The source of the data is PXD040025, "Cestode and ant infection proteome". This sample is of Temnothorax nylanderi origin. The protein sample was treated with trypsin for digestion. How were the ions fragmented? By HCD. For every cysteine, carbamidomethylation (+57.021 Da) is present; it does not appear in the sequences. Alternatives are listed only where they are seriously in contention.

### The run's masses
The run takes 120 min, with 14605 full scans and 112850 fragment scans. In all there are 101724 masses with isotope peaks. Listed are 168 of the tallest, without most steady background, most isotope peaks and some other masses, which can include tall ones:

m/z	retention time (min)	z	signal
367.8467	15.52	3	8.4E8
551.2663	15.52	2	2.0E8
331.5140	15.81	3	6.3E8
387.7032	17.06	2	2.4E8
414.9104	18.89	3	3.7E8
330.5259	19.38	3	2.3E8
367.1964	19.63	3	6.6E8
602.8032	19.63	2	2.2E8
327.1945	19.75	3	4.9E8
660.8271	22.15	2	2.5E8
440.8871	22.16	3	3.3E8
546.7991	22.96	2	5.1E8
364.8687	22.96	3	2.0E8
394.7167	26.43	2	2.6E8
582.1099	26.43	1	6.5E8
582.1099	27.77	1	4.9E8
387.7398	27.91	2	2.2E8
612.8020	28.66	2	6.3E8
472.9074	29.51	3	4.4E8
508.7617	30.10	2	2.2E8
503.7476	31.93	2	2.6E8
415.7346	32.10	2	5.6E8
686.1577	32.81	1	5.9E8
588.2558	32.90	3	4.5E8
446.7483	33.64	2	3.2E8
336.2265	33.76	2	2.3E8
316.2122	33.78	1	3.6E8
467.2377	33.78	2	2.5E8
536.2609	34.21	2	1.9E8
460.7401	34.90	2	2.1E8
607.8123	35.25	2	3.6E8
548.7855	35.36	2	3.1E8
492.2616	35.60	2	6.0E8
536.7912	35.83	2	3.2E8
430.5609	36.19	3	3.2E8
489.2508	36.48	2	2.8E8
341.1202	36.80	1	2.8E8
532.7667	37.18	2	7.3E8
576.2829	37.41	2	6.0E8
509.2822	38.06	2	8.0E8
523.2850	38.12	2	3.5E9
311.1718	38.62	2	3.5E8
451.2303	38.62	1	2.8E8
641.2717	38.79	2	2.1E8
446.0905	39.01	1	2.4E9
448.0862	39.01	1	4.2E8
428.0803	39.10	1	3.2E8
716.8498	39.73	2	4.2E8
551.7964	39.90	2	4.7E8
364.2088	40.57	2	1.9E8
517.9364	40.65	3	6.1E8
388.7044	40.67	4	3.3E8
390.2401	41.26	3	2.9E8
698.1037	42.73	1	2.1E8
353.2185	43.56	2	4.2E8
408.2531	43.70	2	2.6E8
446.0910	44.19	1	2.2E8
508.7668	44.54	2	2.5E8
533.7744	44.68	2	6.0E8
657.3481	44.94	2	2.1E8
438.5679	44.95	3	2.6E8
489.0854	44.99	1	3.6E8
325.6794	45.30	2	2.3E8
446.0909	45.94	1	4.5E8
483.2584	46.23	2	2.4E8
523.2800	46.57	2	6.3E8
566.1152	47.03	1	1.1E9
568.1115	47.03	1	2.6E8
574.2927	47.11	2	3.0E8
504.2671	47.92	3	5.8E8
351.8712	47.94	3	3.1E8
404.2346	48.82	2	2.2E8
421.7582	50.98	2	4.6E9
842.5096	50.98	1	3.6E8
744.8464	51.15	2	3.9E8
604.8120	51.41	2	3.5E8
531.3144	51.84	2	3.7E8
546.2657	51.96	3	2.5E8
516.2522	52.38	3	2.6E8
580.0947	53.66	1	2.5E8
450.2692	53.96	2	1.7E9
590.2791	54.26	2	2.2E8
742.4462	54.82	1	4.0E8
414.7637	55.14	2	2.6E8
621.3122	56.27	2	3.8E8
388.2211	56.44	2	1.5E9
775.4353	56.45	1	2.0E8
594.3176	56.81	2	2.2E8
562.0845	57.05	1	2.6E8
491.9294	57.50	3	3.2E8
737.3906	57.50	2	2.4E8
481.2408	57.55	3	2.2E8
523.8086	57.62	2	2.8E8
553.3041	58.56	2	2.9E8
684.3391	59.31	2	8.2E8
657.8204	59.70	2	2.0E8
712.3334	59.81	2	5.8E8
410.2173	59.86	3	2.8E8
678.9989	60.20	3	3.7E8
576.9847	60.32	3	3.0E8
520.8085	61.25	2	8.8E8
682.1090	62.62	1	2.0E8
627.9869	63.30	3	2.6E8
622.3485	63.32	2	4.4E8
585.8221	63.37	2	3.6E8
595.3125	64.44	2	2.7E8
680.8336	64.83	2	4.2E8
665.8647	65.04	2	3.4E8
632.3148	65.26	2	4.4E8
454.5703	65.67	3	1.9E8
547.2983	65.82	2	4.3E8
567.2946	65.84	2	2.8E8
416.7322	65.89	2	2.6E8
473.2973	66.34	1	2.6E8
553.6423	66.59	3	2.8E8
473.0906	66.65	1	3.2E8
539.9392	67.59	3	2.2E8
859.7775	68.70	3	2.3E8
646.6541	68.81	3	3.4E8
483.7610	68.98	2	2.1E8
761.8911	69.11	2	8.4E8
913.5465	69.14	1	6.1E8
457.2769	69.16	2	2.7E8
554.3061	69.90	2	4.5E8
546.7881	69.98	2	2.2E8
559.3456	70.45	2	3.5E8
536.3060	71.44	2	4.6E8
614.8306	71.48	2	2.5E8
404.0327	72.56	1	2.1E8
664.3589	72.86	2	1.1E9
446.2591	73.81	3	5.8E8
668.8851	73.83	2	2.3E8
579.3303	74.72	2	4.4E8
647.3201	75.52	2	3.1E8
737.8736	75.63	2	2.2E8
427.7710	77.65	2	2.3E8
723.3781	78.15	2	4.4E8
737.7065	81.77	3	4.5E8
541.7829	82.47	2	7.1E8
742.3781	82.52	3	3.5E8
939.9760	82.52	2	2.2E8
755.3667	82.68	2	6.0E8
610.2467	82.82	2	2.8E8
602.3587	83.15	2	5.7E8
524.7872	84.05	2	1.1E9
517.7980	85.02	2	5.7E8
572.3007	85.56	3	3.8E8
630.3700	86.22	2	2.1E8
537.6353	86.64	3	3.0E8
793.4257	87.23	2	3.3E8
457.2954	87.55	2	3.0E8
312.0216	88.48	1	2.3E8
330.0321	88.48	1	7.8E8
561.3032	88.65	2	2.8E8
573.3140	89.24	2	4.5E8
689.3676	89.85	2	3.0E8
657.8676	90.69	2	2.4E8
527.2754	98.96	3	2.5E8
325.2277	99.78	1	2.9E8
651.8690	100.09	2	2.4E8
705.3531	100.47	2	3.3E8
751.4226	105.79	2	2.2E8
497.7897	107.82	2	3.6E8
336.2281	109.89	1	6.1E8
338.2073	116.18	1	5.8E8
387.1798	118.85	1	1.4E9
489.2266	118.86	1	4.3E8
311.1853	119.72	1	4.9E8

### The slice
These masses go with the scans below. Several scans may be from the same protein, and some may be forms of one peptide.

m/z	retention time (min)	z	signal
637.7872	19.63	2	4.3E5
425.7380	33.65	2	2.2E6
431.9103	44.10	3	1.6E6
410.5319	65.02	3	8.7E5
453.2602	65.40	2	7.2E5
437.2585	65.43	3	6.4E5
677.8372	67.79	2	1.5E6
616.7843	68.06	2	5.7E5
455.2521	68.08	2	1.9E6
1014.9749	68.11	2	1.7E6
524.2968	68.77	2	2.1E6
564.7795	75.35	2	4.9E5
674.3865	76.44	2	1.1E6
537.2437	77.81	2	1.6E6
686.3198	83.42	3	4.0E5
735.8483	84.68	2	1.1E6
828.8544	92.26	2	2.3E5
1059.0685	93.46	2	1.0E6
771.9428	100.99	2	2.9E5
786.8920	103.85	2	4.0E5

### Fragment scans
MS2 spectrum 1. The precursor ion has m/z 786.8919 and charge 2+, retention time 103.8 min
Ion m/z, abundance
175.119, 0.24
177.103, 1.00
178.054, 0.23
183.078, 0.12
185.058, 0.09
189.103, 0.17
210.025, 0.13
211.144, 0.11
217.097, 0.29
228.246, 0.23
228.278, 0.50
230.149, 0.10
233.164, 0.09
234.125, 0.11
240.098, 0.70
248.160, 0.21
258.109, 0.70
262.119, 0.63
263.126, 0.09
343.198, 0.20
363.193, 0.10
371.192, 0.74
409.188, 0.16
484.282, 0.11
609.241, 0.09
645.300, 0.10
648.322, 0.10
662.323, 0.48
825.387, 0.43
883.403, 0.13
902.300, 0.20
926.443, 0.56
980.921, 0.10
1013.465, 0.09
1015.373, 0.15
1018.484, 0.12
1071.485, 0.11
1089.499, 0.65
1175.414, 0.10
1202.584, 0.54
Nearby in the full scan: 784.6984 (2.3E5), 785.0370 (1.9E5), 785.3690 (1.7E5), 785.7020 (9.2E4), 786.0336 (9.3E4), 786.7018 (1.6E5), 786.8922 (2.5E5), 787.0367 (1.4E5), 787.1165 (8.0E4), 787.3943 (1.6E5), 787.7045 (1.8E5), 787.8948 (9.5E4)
Annotated peaks: {"175.119": "y1", "183.078": "b2-H2O", "234.125": "int NF-CO", "240.098": "b3-H2O", "258.109": "b3", "262.119": "int NF", "343.198": "a4", "371.192": "b4", "484.282": "b5", "645.300": "y5-NH3", "662.323": "y5", "825.387": "y6", "926.443": "y7", "1071.485": "y8-H2O", "1089.499": "y8", "1202.584": "y9"}
Candidates, best first:
* [Acetyl]-ASGILYTYPENFR: 99%
Source protein: Elongation factor 1-gamma (LOC112463236, A0A6J1QS30, Temnothorax curvispinosus)

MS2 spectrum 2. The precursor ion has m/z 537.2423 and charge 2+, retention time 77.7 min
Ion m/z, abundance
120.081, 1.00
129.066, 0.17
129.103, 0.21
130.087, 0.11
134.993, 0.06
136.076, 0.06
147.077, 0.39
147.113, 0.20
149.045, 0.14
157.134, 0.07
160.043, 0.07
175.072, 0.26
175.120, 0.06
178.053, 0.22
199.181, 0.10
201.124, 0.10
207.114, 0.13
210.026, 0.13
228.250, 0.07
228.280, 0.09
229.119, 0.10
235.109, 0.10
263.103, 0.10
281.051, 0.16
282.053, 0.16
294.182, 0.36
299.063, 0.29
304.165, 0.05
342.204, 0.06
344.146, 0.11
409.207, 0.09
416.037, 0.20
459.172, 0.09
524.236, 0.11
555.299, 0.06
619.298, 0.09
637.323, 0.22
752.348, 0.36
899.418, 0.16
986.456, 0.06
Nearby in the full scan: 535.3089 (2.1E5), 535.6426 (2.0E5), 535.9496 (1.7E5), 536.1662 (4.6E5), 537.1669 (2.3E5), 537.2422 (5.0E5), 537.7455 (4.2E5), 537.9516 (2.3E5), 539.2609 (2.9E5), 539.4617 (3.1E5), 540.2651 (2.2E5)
Annotated peaks: {"120.081": "imm(F)", "129.103": "y1-H2O", "130.087": "y1-NH3", "147.077": "a2", "147.113": "y1", "175.072": "b2", "201.124": "int DL-CO", "207.114": "int SF-CO", "229.119": "int DL", "235.109": "int SF", "263.103": "int FD", "294.182": "y2", "344.146": "int DLD", "409.207": "y3", "459.172": "int DLDD", "524.236": "y4", "637.323": "y5", "752.348": "y6", "899.418": "y7", "986.456": "y8"}
Candidates, best first:
* SSFDLDDFK: 99%
Source protein: Elongation factor 1-gamma (LOC112463236, A0A6J1QS30, Temnothorax curvispinosus)

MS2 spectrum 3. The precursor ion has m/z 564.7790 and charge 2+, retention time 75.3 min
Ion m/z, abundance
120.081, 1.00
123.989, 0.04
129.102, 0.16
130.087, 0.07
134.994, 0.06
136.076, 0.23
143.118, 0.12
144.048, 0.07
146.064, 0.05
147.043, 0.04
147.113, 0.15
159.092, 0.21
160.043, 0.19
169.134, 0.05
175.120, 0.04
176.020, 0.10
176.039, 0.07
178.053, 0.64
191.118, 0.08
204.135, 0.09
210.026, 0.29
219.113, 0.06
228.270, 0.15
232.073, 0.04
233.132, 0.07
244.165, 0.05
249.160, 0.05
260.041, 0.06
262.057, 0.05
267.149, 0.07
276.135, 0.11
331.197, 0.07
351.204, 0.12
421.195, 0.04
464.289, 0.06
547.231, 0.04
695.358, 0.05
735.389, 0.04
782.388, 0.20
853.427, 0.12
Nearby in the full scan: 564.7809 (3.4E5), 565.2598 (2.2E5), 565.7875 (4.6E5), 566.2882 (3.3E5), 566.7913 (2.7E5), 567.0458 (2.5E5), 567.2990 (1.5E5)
Annotated peaks: {"120.081": "imm(F)", "129.102": "y1-H2O", "130.087": "y1-NH3", "147.113": "y1", "204.135": "y2", "276.135": "b3", "351.204": "y3", "421.195": "int CIF", "464.289": "y4", "695.358": "y6", "782.388": "y7", "853.427": "y8"}
Candidates, best first:
* GAFASACIFGK: 99%
Source protein: Elongation factor 1-gamma (LOC112463236, A0A6J1QS30, Temnothorax curvispinosus)

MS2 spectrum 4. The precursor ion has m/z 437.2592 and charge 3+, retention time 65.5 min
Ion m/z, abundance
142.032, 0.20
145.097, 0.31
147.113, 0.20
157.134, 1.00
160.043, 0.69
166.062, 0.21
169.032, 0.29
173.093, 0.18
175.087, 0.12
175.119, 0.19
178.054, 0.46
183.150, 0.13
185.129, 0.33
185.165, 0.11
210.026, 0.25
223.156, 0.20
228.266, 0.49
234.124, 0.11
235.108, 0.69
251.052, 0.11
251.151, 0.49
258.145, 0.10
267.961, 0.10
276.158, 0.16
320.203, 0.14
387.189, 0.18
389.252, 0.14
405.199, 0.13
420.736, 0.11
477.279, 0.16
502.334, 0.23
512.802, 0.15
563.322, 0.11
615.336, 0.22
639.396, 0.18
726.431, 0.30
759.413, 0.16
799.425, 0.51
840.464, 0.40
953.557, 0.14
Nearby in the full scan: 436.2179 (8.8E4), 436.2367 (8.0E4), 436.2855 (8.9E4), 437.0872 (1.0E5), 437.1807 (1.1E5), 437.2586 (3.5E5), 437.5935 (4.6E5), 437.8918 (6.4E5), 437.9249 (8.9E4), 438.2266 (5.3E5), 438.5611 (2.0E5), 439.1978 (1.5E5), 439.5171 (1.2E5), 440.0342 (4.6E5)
Annotated peaks: {"157.134": "a2", "175.119": "y1", "185.129": "b2", "320.203": "y5^2+", "389.252": "y3", "420.736": "y7^2+", "477.279": "y8^2+", "502.334": "y4", "512.802": "y9^2+", "563.322": "y10^2+", "639.396": "y5", "726.431": "y6", "840.464": "y7", "953.557": "y8"}
Candidates, best first:
* ALTALNSHLLTR: 99%
Source protein: Elongation factor 1-gamma (LOC112463236, A0A6J1QS30, Temnothorax curvispinosus)

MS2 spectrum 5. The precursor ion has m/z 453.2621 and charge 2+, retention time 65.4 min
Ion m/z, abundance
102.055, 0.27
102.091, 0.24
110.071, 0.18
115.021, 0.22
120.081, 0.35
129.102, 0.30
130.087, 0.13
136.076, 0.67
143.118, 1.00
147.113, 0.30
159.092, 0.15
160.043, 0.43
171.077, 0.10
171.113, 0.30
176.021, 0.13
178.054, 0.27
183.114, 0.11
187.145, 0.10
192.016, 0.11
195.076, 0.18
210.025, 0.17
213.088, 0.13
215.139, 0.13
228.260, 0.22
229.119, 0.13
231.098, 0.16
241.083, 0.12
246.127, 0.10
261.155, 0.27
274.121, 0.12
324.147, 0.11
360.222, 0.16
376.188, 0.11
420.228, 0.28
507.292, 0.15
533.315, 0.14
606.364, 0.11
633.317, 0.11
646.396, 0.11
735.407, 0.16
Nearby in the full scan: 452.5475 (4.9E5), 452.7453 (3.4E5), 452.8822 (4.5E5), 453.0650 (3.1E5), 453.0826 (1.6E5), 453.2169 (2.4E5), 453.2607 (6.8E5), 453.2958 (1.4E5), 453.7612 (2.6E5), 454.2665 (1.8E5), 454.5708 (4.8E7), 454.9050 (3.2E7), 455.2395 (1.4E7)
Annotated peaks: {"102.055": "imm(E)", "120.081": "imm(F)", "129.102": "y1-H2O", "130.087": "y1-NH3", "143.118": "a2", "147.113": "y1", "171.113": "b2", "261.155": "y2", "360.222": "y3", "376.188": "int EVF", "507.292": "y4", "606.364": "y5", "735.407": "y6"}
Candidates, best first:
* GLEVFVNK: 90%
Source protein: Sorting nexin-3 (LOC112462045, A0A6J1QN44, Temnothorax curvispinosus)

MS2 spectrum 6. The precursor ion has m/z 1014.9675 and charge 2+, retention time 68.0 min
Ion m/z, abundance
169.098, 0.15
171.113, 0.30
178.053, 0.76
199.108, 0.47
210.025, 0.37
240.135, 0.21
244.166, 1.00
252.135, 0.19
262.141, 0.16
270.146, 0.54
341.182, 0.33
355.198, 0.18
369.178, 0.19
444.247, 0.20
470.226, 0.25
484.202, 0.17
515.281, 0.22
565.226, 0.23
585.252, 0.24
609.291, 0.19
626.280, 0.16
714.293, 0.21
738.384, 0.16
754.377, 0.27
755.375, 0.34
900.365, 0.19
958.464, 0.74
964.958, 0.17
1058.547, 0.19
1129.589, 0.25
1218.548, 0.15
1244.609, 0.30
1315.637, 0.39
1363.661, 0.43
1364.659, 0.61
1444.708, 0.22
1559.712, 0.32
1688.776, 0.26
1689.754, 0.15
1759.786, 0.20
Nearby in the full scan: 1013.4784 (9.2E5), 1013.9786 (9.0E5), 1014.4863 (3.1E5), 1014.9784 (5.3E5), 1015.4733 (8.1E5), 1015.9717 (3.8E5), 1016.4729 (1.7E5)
Annotated peaks: {"169.098": "int PA", "171.113": "a2", "199.108": "b2", "240.135": "int PAA", "244.166": "y2", "252.135": "b3-H2O", "270.146": "b3", "341.182": "b4", "355.198": "y3-H2O", "369.178": "int PAAE", "444.247": "y4", "470.226": "b5", "484.202": "int PAAED", "515.281": "y5", "585.252": "b6", "714.293": "b7", "900.365": "b9", "1058.547": "y10", "1129.589": "y11", "1244.609": "y12", "1315.637": "y13", "1444.708": "y14", "1559.712": "y15", "1688.776": "y16", "1759.786": "y17"}
Candidates, best first:
* TPAAEDEADATEEALAAEPK: 99%
Source protein: Elongation factor 1-gamma (LOC112463236, A0A6J1QS30, Temnothorax curvispinosus)

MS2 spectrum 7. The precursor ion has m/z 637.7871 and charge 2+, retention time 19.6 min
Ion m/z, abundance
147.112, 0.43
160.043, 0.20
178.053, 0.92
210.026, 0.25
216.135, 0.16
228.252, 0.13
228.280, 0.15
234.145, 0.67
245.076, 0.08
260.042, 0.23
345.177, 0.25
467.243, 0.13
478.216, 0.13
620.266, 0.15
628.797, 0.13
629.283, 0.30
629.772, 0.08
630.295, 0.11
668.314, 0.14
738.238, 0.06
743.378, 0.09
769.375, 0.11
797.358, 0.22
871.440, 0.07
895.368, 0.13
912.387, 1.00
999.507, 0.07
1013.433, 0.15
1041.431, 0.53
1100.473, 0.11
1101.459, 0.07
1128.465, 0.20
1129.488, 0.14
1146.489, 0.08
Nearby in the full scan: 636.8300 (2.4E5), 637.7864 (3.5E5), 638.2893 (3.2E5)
Annotated peaks: {"147.112": "y1", "216.135": "y2-H2O", "234.145": "y2", "245.076": "int ED", "345.177": "y3-H2O", "467.243": "b3", "478.216": "y4", "629.283": "prec-NH3^2+", "668.314": "b5", "797.358": "b6", "895.368": "b7-NH3", "912.387": "b7", "1013.433": "a8", "1041.431": "b8", "1100.473": "y9-H2O", "1128.465": "b9"}
Candidates, best first:
* RFYSNEDESK: 99%
Source protein: Elongation factor 1-gamma (LOC112463236, A0A6J1QS30, Temnothorax curvispinosus)

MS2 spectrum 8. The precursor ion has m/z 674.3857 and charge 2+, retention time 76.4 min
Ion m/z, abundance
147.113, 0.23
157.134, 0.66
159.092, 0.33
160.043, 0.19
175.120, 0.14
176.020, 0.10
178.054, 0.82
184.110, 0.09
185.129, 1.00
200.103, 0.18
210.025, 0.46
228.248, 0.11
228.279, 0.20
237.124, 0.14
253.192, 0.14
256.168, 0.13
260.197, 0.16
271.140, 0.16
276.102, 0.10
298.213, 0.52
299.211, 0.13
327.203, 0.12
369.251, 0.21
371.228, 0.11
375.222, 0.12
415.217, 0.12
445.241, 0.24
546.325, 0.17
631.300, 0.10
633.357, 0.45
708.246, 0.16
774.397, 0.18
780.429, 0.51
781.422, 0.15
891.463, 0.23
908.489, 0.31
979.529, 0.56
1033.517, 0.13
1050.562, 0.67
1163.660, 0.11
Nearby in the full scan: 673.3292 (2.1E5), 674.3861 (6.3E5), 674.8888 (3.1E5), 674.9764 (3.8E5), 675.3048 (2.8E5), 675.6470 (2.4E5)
Annotated peaks: {"147.113": "y1", "157.134": "a2", "185.129": "b2", "200.103": "int AQ", "256.168": "int IAA", "260.197": "y2", "271.140": "int AAQ", "298.213": "b3", "369.251": "b4", "371.228": "y3-NH3", "546.325": "y5", "633.357": "y6", "780.429": "y7", "891.463": "y8-NH3", "908.489": "y8", "979.529": "y9", "1050.562": "y10", "1163.660": "y11"}
Candidates, best first:
* ALIAAQFSGTQIK: 99%
Source protein: Elongation factor 1-gamma (LOC112463236, A0A6J1QS30, Temnothorax curvispinosus)

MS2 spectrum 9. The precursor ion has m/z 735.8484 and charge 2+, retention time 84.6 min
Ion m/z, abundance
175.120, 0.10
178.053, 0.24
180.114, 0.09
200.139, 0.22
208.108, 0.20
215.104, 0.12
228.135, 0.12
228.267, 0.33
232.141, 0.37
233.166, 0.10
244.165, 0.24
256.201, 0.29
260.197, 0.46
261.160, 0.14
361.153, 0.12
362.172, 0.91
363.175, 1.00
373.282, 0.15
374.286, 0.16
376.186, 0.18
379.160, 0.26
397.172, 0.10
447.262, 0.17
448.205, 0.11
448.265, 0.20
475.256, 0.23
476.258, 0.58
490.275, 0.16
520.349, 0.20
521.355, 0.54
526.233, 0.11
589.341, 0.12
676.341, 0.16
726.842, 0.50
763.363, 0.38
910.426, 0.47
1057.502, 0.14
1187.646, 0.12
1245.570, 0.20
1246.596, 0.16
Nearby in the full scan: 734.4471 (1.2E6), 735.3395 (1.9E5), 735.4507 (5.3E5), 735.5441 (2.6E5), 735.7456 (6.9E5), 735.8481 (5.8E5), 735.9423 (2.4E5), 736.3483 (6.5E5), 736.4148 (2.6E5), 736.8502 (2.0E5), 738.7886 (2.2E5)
Annotated peaks: {"175.120": "y1", "208.108": "b2-H2O", "232.141": "y2", "397.172": "b4-NH3", "726.842": "prec-H2O^2+", "763.363": "y7", "910.426": "y8", "1057.502": "y9", "1245.570": "y11"}
Candidates, best first:
* QPTSFFSLDTDGR: 99%
Source protein: Aminotransferase class I/classII large domain-containing protein (DBV15_11857, A0A4V3SBF6, Temnothorax longispinosus)

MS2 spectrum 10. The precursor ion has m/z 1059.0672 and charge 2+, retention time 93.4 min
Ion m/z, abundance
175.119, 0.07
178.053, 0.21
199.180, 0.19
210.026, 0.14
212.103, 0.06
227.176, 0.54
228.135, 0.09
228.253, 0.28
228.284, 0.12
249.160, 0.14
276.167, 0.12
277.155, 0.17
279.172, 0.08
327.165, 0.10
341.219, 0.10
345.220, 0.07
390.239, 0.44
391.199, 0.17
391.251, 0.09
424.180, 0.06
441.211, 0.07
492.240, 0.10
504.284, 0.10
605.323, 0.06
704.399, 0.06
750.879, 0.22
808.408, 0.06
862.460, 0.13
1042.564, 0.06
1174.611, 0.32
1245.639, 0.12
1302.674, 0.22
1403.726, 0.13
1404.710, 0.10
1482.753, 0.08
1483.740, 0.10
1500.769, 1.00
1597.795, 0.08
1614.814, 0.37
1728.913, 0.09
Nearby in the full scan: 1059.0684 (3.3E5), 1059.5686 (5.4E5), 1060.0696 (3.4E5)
Annotated peaks: {"175.119": "y1", "199.180": "a2", "212.103": "int NP", "227.176": "b2", "228.135": "int IN", "249.160": "int LY-CO", "276.167": "y2", "277.155": "int LY", "327.165": "int PTGA", "390.239": "b3", "391.199": "int YIN", "441.211": "int PTGAN", "492.240": "y4", "504.284": "int LYIN", "605.323": "y5", "704.399": "y6", "750.879": "y15^2+", "862.460": "y8", "1042.564": "y10-H2O", "1174.611": "y11", "1245.639": "y12", "1302.674": "y13", "1403.726": "y14", "1482.753": "y15-H2O", "1483.740": "y15-NH3", "1500.769": "y15", "1597.795": "y16-NH3", "1614.814": "y16"}
Candidates, best first:
* LLYINPTGANPTGTVLSETR: 99%
Source protein: Aminotransferase class I/classII large domain-containing protein (DBV15_11857, A0A4V3SBF6, Temnothorax longispinosus)

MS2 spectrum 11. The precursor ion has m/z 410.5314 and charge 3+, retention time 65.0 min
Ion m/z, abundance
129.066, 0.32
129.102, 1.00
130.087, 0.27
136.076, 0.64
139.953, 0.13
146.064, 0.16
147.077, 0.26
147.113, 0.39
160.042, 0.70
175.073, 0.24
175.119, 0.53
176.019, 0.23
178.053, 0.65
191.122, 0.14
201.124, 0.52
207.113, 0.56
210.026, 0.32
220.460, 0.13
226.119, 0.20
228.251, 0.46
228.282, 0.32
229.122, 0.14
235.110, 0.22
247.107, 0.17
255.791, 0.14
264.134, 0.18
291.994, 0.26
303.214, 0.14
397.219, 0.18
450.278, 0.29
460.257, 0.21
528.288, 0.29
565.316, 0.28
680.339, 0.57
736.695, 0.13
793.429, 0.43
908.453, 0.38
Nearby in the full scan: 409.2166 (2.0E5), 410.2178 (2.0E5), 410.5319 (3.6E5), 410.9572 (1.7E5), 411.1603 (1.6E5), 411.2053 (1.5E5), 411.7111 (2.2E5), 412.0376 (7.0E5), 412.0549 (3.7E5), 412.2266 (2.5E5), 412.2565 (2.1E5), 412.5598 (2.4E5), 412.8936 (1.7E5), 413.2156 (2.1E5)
Relative to scan 2, the neutral mass is about 156.10 Da heavier. Shared peaks include scan 2's b2. Shifted by that mass: scan 2's y1 to 303.214 (y2 here), y2 to 450.278 (y3 here), y3 to 565.316 (y4 here), y4 to 680.339 (y5 here), y5 to 793.429 (y6 here).
Annotated peaks: {"147.077": "a2", "175.073": "b2", "175.119": "y1", "303.214": "y2", "397.219": "y6^2+", "450.278": "y3", "565.316": "y4", "680.339": "y5", "793.429": "y6", "908.453": "y7"}
Candidates, best first:
* SSFDLDDFKR: 99%
Source protein: Elongation factor 1-gamma (LOC112463236, A0A6J1QS30, Temnothorax curvispinosus)

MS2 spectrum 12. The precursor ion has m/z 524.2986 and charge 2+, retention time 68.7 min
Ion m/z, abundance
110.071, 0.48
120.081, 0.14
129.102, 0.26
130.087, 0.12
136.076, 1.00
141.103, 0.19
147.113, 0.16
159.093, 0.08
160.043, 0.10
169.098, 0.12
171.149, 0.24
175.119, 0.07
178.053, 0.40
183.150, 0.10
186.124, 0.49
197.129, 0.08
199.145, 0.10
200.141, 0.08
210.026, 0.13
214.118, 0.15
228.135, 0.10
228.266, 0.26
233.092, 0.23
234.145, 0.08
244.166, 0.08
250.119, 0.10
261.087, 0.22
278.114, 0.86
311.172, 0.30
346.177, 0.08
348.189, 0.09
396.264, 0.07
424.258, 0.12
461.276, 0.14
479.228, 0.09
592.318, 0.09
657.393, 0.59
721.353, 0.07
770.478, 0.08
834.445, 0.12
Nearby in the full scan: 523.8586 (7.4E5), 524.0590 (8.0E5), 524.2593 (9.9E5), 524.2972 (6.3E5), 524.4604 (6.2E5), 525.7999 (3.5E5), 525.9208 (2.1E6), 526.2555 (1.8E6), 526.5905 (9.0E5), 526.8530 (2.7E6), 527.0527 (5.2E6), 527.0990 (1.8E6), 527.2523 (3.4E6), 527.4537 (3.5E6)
Annotated peaks: {"129.102": "y1-H2O", "130.087": "y1-NH3", "136.076": "imm(Y)", "147.113": "y1", "186.124": "int VN-CO", "197.129": "int PV", "200.141": "int NI-CO", "214.118": "int VN", "228.135": "int NI", "234.145": "y2", "250.119": "a2", "261.087": "b2-NH3", "278.114": "b2", "311.172": "int PVN", "424.258": "int NIPV", "461.276": "y4", "657.393": "y6", "770.478": "y7"}
Candidates, best first:
* YNIPVNLSK: 99%
Source protein: Aminotransferase class I/classII large domain-containing protein (DBV15_11857, A0A4V3SBF6, Temnothorax longispinosus)

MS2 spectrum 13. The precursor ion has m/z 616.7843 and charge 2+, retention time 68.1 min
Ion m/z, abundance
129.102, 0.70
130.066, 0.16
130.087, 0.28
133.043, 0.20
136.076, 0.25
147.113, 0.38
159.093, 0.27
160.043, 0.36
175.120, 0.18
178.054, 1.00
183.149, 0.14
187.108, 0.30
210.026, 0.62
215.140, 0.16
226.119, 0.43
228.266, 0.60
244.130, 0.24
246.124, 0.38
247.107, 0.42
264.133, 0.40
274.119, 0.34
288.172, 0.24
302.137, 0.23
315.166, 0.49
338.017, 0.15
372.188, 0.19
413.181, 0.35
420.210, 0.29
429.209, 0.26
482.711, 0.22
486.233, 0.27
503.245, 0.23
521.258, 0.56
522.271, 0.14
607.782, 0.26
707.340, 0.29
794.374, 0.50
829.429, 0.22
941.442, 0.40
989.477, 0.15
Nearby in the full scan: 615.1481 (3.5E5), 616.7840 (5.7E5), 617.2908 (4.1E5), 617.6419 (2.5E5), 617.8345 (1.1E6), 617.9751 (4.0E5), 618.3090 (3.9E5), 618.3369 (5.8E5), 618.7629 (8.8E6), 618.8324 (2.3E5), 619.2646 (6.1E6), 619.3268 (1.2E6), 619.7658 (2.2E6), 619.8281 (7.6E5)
Annotated peaks: {"129.102": "y1-H2O", "130.087": "y1-NH3", "136.076": "imm(Y)", "147.113": "y1", "159.093": "imm(W)", "244.130": "y2-H2O", "264.133": "a2", "274.119": "b2-H2O", "420.210": "y4", "503.245": "y5-H2O", "521.258": "y5", "607.782": "prec-H2O^2+", "707.340": "y6", "794.374": "y7", "941.442": "y8"}
Candidates, best first:
* QYFSWTGTDK: 99%
Source protein: Elongation factor 1-gamma (LOC112463236, A0A6J1QS30, Temnothorax curvispinosus)

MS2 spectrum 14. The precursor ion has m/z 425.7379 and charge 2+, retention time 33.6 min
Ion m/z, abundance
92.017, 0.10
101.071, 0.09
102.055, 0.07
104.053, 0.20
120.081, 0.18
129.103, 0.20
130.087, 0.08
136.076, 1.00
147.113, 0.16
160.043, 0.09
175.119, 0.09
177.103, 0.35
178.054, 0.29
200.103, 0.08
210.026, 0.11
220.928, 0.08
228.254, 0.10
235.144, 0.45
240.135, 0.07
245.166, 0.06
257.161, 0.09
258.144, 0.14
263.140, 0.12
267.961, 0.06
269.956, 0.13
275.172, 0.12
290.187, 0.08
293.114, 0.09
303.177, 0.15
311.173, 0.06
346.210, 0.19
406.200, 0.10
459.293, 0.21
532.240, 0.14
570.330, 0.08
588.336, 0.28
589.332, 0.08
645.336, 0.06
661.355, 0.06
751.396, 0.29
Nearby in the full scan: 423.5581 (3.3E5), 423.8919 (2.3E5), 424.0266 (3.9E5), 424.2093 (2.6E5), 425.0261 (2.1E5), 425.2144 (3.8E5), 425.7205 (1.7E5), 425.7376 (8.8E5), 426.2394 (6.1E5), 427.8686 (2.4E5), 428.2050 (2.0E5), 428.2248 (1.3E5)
Annotated peaks: {"101.071": "imm(Q)", "102.055": "imm(E)", "129.103": "y1-H2O", "130.087": "y1-NH3", "136.076": "imm(Y)", "147.113": "y1", "200.103": "int AQ", "235.144": "a2", "257.161": "y2-H2O", "258.144": "y2-NH3", "263.140": "b2", "275.172": "y2", "293.114": "int YE", "346.210": "y3", "406.200": "int YEL", "459.293": "y4", "570.330": "y5-H2O", "588.336": "y5", "751.396": "y6"}
Candidates, best first:
* VYELAQK: 99%
Source protein: Aminotransferase class I/classII large domain-containing protein (DBV15_11857, A0A4V3SBF6, Temnothorax longispinosus)

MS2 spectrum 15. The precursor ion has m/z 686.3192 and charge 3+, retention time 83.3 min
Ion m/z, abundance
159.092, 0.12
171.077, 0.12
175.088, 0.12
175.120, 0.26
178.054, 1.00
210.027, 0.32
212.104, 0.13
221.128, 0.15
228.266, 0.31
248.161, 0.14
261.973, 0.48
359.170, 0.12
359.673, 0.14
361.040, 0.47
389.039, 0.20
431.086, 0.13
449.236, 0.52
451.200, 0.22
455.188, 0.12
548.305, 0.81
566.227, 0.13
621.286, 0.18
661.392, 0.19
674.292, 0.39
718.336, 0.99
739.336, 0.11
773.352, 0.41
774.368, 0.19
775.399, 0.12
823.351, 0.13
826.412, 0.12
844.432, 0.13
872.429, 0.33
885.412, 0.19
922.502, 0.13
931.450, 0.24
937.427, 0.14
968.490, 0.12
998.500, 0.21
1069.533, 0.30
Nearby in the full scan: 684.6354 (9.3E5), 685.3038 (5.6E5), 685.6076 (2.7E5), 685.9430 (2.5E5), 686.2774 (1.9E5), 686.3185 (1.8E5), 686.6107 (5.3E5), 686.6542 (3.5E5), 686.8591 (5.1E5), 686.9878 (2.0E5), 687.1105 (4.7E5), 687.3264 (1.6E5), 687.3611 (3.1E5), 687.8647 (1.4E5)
Annotated peaks: {"159.092": "imm(W)", "359.170": "b3", "451.200": "y4", "566.227": "y5", "674.292": "b5", "773.352": "b6", "844.432": "a7", "872.429": "b7"}
Candidates, best first:
* RSDWQ[Deamidated]VVFTNGSLDGCSK: 85%
* anything else: 15%
Source protein: Aminotransferase class I/classII large domain-containing protein (DBV15_11857, A0A4V3SBF6, Temnothorax longispinosus)

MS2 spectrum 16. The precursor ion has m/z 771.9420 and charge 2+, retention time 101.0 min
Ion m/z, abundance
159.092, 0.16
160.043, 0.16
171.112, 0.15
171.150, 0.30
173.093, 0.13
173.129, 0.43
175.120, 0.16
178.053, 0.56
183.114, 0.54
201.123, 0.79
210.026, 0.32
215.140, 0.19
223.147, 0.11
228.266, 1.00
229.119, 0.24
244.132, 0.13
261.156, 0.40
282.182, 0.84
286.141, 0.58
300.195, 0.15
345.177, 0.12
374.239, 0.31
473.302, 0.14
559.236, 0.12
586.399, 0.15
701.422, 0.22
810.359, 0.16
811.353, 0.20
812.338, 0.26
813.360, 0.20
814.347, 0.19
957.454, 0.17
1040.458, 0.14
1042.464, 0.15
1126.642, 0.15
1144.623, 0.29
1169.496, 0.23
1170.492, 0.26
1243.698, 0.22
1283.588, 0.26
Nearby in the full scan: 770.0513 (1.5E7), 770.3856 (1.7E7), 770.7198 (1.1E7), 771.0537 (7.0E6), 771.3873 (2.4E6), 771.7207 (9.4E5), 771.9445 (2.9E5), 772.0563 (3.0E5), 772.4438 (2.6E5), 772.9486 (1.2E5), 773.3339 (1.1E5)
Annotated peaks: {"173.129": "a2", "183.114": "b2-H2O", "201.123": "b2", "215.140": "int TL", "229.119": "int LD", "244.132": "y2-NH3", "261.156": "y2", "282.182": "b3-H2O", "300.195": "b3", "374.239": "y3", "473.302": "y4", "586.399": "y5", "701.422": "y6", "1144.623": "y10", "1243.698": "y11"}
Candidates, best first:
* VTVVDNTLDLVLNK: 99%
Source protein: Aminotransferase class I/classII large domain-containing protein (DBV15_11857, A0A4V3SBF6, Temnothorax longispinosus)

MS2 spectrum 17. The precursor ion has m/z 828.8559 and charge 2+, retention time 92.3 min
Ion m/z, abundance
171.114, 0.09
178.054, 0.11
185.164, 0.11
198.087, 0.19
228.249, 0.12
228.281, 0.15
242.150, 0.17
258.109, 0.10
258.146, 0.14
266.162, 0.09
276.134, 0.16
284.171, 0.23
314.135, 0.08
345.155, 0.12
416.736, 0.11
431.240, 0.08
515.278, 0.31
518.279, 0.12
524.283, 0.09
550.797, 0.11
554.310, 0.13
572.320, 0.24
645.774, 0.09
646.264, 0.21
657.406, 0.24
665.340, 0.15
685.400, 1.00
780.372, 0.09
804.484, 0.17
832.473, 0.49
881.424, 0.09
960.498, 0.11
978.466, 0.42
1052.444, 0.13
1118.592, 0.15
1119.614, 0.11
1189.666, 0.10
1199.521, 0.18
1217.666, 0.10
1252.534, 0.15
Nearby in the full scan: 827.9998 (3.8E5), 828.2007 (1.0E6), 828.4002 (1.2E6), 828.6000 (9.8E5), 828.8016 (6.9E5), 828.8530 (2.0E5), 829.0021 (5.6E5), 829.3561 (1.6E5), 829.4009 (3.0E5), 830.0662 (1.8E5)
Annotated peaks: {"1052.444": "y8", "1199.521": "y9"}
Candidates, best first:
* GDDGIFEEDFIEDR: 60%
* anything else: 40%
Source protein: Sorting nexin-3 (LOC112462045, A0A6J1QN44, Temnothorax curvispinosus), if the peptide is right

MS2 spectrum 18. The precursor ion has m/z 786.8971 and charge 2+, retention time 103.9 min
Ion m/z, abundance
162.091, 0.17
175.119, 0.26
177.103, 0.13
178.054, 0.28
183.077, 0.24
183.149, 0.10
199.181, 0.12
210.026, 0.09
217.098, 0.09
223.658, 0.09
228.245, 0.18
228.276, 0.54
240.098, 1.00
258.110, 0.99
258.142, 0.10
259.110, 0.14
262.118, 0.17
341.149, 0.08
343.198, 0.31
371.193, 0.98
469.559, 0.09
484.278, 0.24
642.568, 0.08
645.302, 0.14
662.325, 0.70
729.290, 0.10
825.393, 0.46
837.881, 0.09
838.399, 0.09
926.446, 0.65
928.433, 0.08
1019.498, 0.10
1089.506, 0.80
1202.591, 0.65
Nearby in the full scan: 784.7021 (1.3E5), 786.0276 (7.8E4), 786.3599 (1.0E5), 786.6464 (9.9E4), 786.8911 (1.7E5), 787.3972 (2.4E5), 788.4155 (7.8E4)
Same precursor as scan 1 and at about the same time. The peaks in common include that scan's b4, b5, y1, y5, y6, y7, y8 and y9.
Annotated peaks: {"175.119": "y1", "183.077": "b2-H2O", "240.098": "b3-H2O", "258.110": "b3", "262.118": "int NF", "341.149": "int PEN", "343.198": "a4", "371.193": "b4", "484.278": "b5", "645.302": "y5-NH3", "662.325": "y5", "825.393": "y6", "926.446": "y7", "1089.506": "y8", "1202.591": "y9"}
Candidates, best first:
* [Acetyl]-ASGILYTYPENFR: 90%
Source protein: Elongation factor 1-gamma (LOC112463236, A0A6J1QS30, Temnothorax curvispinosus)

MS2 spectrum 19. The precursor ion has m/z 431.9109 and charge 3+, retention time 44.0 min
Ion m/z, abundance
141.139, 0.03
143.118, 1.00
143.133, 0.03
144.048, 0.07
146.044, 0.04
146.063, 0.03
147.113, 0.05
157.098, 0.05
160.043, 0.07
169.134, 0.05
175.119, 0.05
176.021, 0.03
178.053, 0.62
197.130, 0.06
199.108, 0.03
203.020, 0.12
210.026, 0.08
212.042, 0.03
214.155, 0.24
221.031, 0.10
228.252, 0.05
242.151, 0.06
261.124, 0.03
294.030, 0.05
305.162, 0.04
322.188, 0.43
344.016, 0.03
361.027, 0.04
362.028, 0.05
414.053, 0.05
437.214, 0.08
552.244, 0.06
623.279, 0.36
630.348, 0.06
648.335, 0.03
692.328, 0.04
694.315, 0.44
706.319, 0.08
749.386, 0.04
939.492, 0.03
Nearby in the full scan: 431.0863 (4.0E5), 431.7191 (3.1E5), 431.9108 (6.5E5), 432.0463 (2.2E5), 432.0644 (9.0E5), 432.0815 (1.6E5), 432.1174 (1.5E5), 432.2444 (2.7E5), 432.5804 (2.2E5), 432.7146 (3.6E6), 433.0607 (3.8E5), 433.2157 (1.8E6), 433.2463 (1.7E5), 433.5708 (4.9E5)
Annotated peaks: {"147.113": "y1", "157.098": "b2", "630.348": "y6", "749.386": "y7-H2O", "939.492": "y9"}
Candidates, best first:
* VGVVTAHPDISAK: 90%
Source protein: Aminotransferase class I/classII large domain-containing protein (DBV15_11857, A0A4V3SBF6, Temnothorax longispinosus)

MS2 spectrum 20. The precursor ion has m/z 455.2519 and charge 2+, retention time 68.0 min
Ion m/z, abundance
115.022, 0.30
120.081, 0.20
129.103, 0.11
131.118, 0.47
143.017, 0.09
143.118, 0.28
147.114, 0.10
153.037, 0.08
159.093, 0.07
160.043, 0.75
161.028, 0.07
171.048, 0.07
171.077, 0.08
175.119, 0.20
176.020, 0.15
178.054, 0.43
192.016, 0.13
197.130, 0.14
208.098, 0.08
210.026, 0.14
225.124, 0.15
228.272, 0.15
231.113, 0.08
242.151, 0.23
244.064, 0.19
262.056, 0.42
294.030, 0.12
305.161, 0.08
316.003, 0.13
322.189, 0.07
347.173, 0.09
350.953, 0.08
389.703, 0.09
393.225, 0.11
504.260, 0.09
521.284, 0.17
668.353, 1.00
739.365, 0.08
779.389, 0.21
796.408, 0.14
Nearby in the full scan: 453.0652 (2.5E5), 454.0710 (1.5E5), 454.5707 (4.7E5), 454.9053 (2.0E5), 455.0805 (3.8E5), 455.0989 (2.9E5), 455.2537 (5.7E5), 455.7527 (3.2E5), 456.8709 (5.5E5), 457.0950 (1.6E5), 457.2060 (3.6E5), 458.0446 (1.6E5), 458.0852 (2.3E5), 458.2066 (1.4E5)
Annotated peaks: {"120.081": "imm(F)", "175.119": "y1", "225.124": "b2-NH3", "242.151": "b2", "305.161": "y2-NH3", "322.189": "y2", "347.173": "int FQA", "393.225": "y3", "504.260": "y4-NH3", "521.284": "y4", "668.353": "y5", "779.389": "y6-NH3", "796.408": "y6"}
Candidates, best first:
* LQFQAFR: 99%
Source protein: Lysosome-associated membrane glycoprotein 5 (LOC112452510, A0A6J1PGJ6, Temnothorax curvispinosus)

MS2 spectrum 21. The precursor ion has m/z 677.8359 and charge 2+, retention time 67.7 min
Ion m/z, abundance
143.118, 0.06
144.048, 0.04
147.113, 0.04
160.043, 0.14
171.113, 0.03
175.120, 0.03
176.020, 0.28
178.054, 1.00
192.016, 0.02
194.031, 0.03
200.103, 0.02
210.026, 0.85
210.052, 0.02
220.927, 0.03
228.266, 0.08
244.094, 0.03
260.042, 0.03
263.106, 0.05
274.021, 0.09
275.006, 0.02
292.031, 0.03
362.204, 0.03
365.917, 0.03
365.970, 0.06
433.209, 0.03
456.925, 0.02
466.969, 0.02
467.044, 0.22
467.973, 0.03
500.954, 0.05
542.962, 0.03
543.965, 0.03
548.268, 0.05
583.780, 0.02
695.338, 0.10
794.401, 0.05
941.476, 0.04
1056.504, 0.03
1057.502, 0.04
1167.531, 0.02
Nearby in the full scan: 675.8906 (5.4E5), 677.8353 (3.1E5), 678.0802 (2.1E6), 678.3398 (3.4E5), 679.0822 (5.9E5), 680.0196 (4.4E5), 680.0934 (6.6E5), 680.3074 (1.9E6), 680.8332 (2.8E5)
Annotated peaks: {"143.118": "a2", "147.113": "y1", "171.113": "b2", "362.204": "y3", "548.268": "y5", "583.780": "y10-H2O^2+", "695.338": "y6", "794.401": "y7", "941.476": "y8", "1056.504": "y9", "1057.502": "y9 isotope", "1167.531": "y10-NH3"}
Candidates, best first:
* VAQDFVFGETNK: 90%
Source protein: Elongation factor 1-gamma (LOC112463236, A0A6J1QS30, Temnothorax curvispinosus)

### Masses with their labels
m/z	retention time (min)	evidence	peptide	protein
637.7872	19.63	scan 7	RFYSNEDESK	Elongation factor 1-gamma (A0A6J1QS30)
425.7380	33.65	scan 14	VYELAQK	Aminotransferase class I/classII large domain-containing protein (A0A4V3SBF6)
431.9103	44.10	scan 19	VGVVTAHPDISAK	Aminotransferase class I/classII large domain-containing protein (A0A4V3SBF6)
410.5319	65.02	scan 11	SSFDLDDFKR	Elongation factor 1-gamma (A0A6J1QS30)
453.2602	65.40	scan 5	GLEVFVNK	Sorting nexin-3 (A0A6J1QN44)
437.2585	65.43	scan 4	ALTALNSHLLTR	Elongation factor 1-gamma (A0A6J1QS30)
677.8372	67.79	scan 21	VAQDFVFGETNK	Elongation factor 1-gamma (A0A6J1QS30)
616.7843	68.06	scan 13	QYFSWTGTDK	Elongation factor 1-gamma (A0A6J1QS30)
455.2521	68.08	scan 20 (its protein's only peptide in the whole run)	LQFQAFR	Lysosome-associated membrane glycoprotein 5 (A0A6J1PGJ6) (rests on one peptide)
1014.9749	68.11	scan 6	TPAAEDEADATEEALAAEPK	Elongation factor 1-gamma (A0A6J1QS30)
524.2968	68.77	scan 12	YNIPVNLSK	Aminotransferase class I/classII large domain-containing protein (A0A4V3SBF6)
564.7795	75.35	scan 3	GAFASACIFGK	Elongation factor 1-gamma (A0A6J1QS30)
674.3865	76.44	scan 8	ALIAAQFSGTQIK	Elongation factor 1-gamma (A0A6J1QS30)
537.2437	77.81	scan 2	SSFDLDDFK	Elongation factor 1-gamma (A0A6J1QS30)
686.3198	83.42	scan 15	RSDWQ[Deamidated]VVFTNGSLDGCSK	Aminotransferase class I/classII large domain-containing protein (A0A4V3SBF6)
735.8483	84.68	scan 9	QPTSFFSLDTDGR	Aminotransferase class I/classII large domain-containing protein (A0A4V3SBF6)
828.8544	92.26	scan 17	GDDGIFEEDFIEDR (uncertain)	Sorting nexin-3 (A0A6J1QN44), if the peptide is right
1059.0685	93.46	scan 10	LLYINPTGANPTGTVLSETR	Aminotransferase class I/classII large domain-containing protein (A0A4V3SBF6)
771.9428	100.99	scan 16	VTVVDNTLDLVLNK	Aminotransferase class I/classII large domain-containing protein (A0A4V3SBF6)
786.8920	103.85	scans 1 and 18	[Acetyl]-ASGILYTYPENFR	Elongation factor 1-gamma (A0A6J1QS30)

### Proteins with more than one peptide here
- Scans 1, 2, 3, 4, 6, 7, 8, 11, 13, 18 and 21: 10 peptides of Elongation factor 1-gamma (LOC112463236, A0A6J1QS30, Temnothorax curvispinosus). These scans cover residues 2-14, 18-42, 135-146, 259-278, 289-307, 357-367 and 417-426 of its 438 residues.
- Scans 9, 10, 12, 14, 15, 16 and 19: 7 peptides of Aminotransferase class I/classII large domain-containing protein (DBV15_11857, A0A4V3SBF6, Temnothorax longispinosus). These scans cover residues 56-64, 98-115, 180-199, 203-209, 229-241, 258-270 and 347-360 of its 421 residues.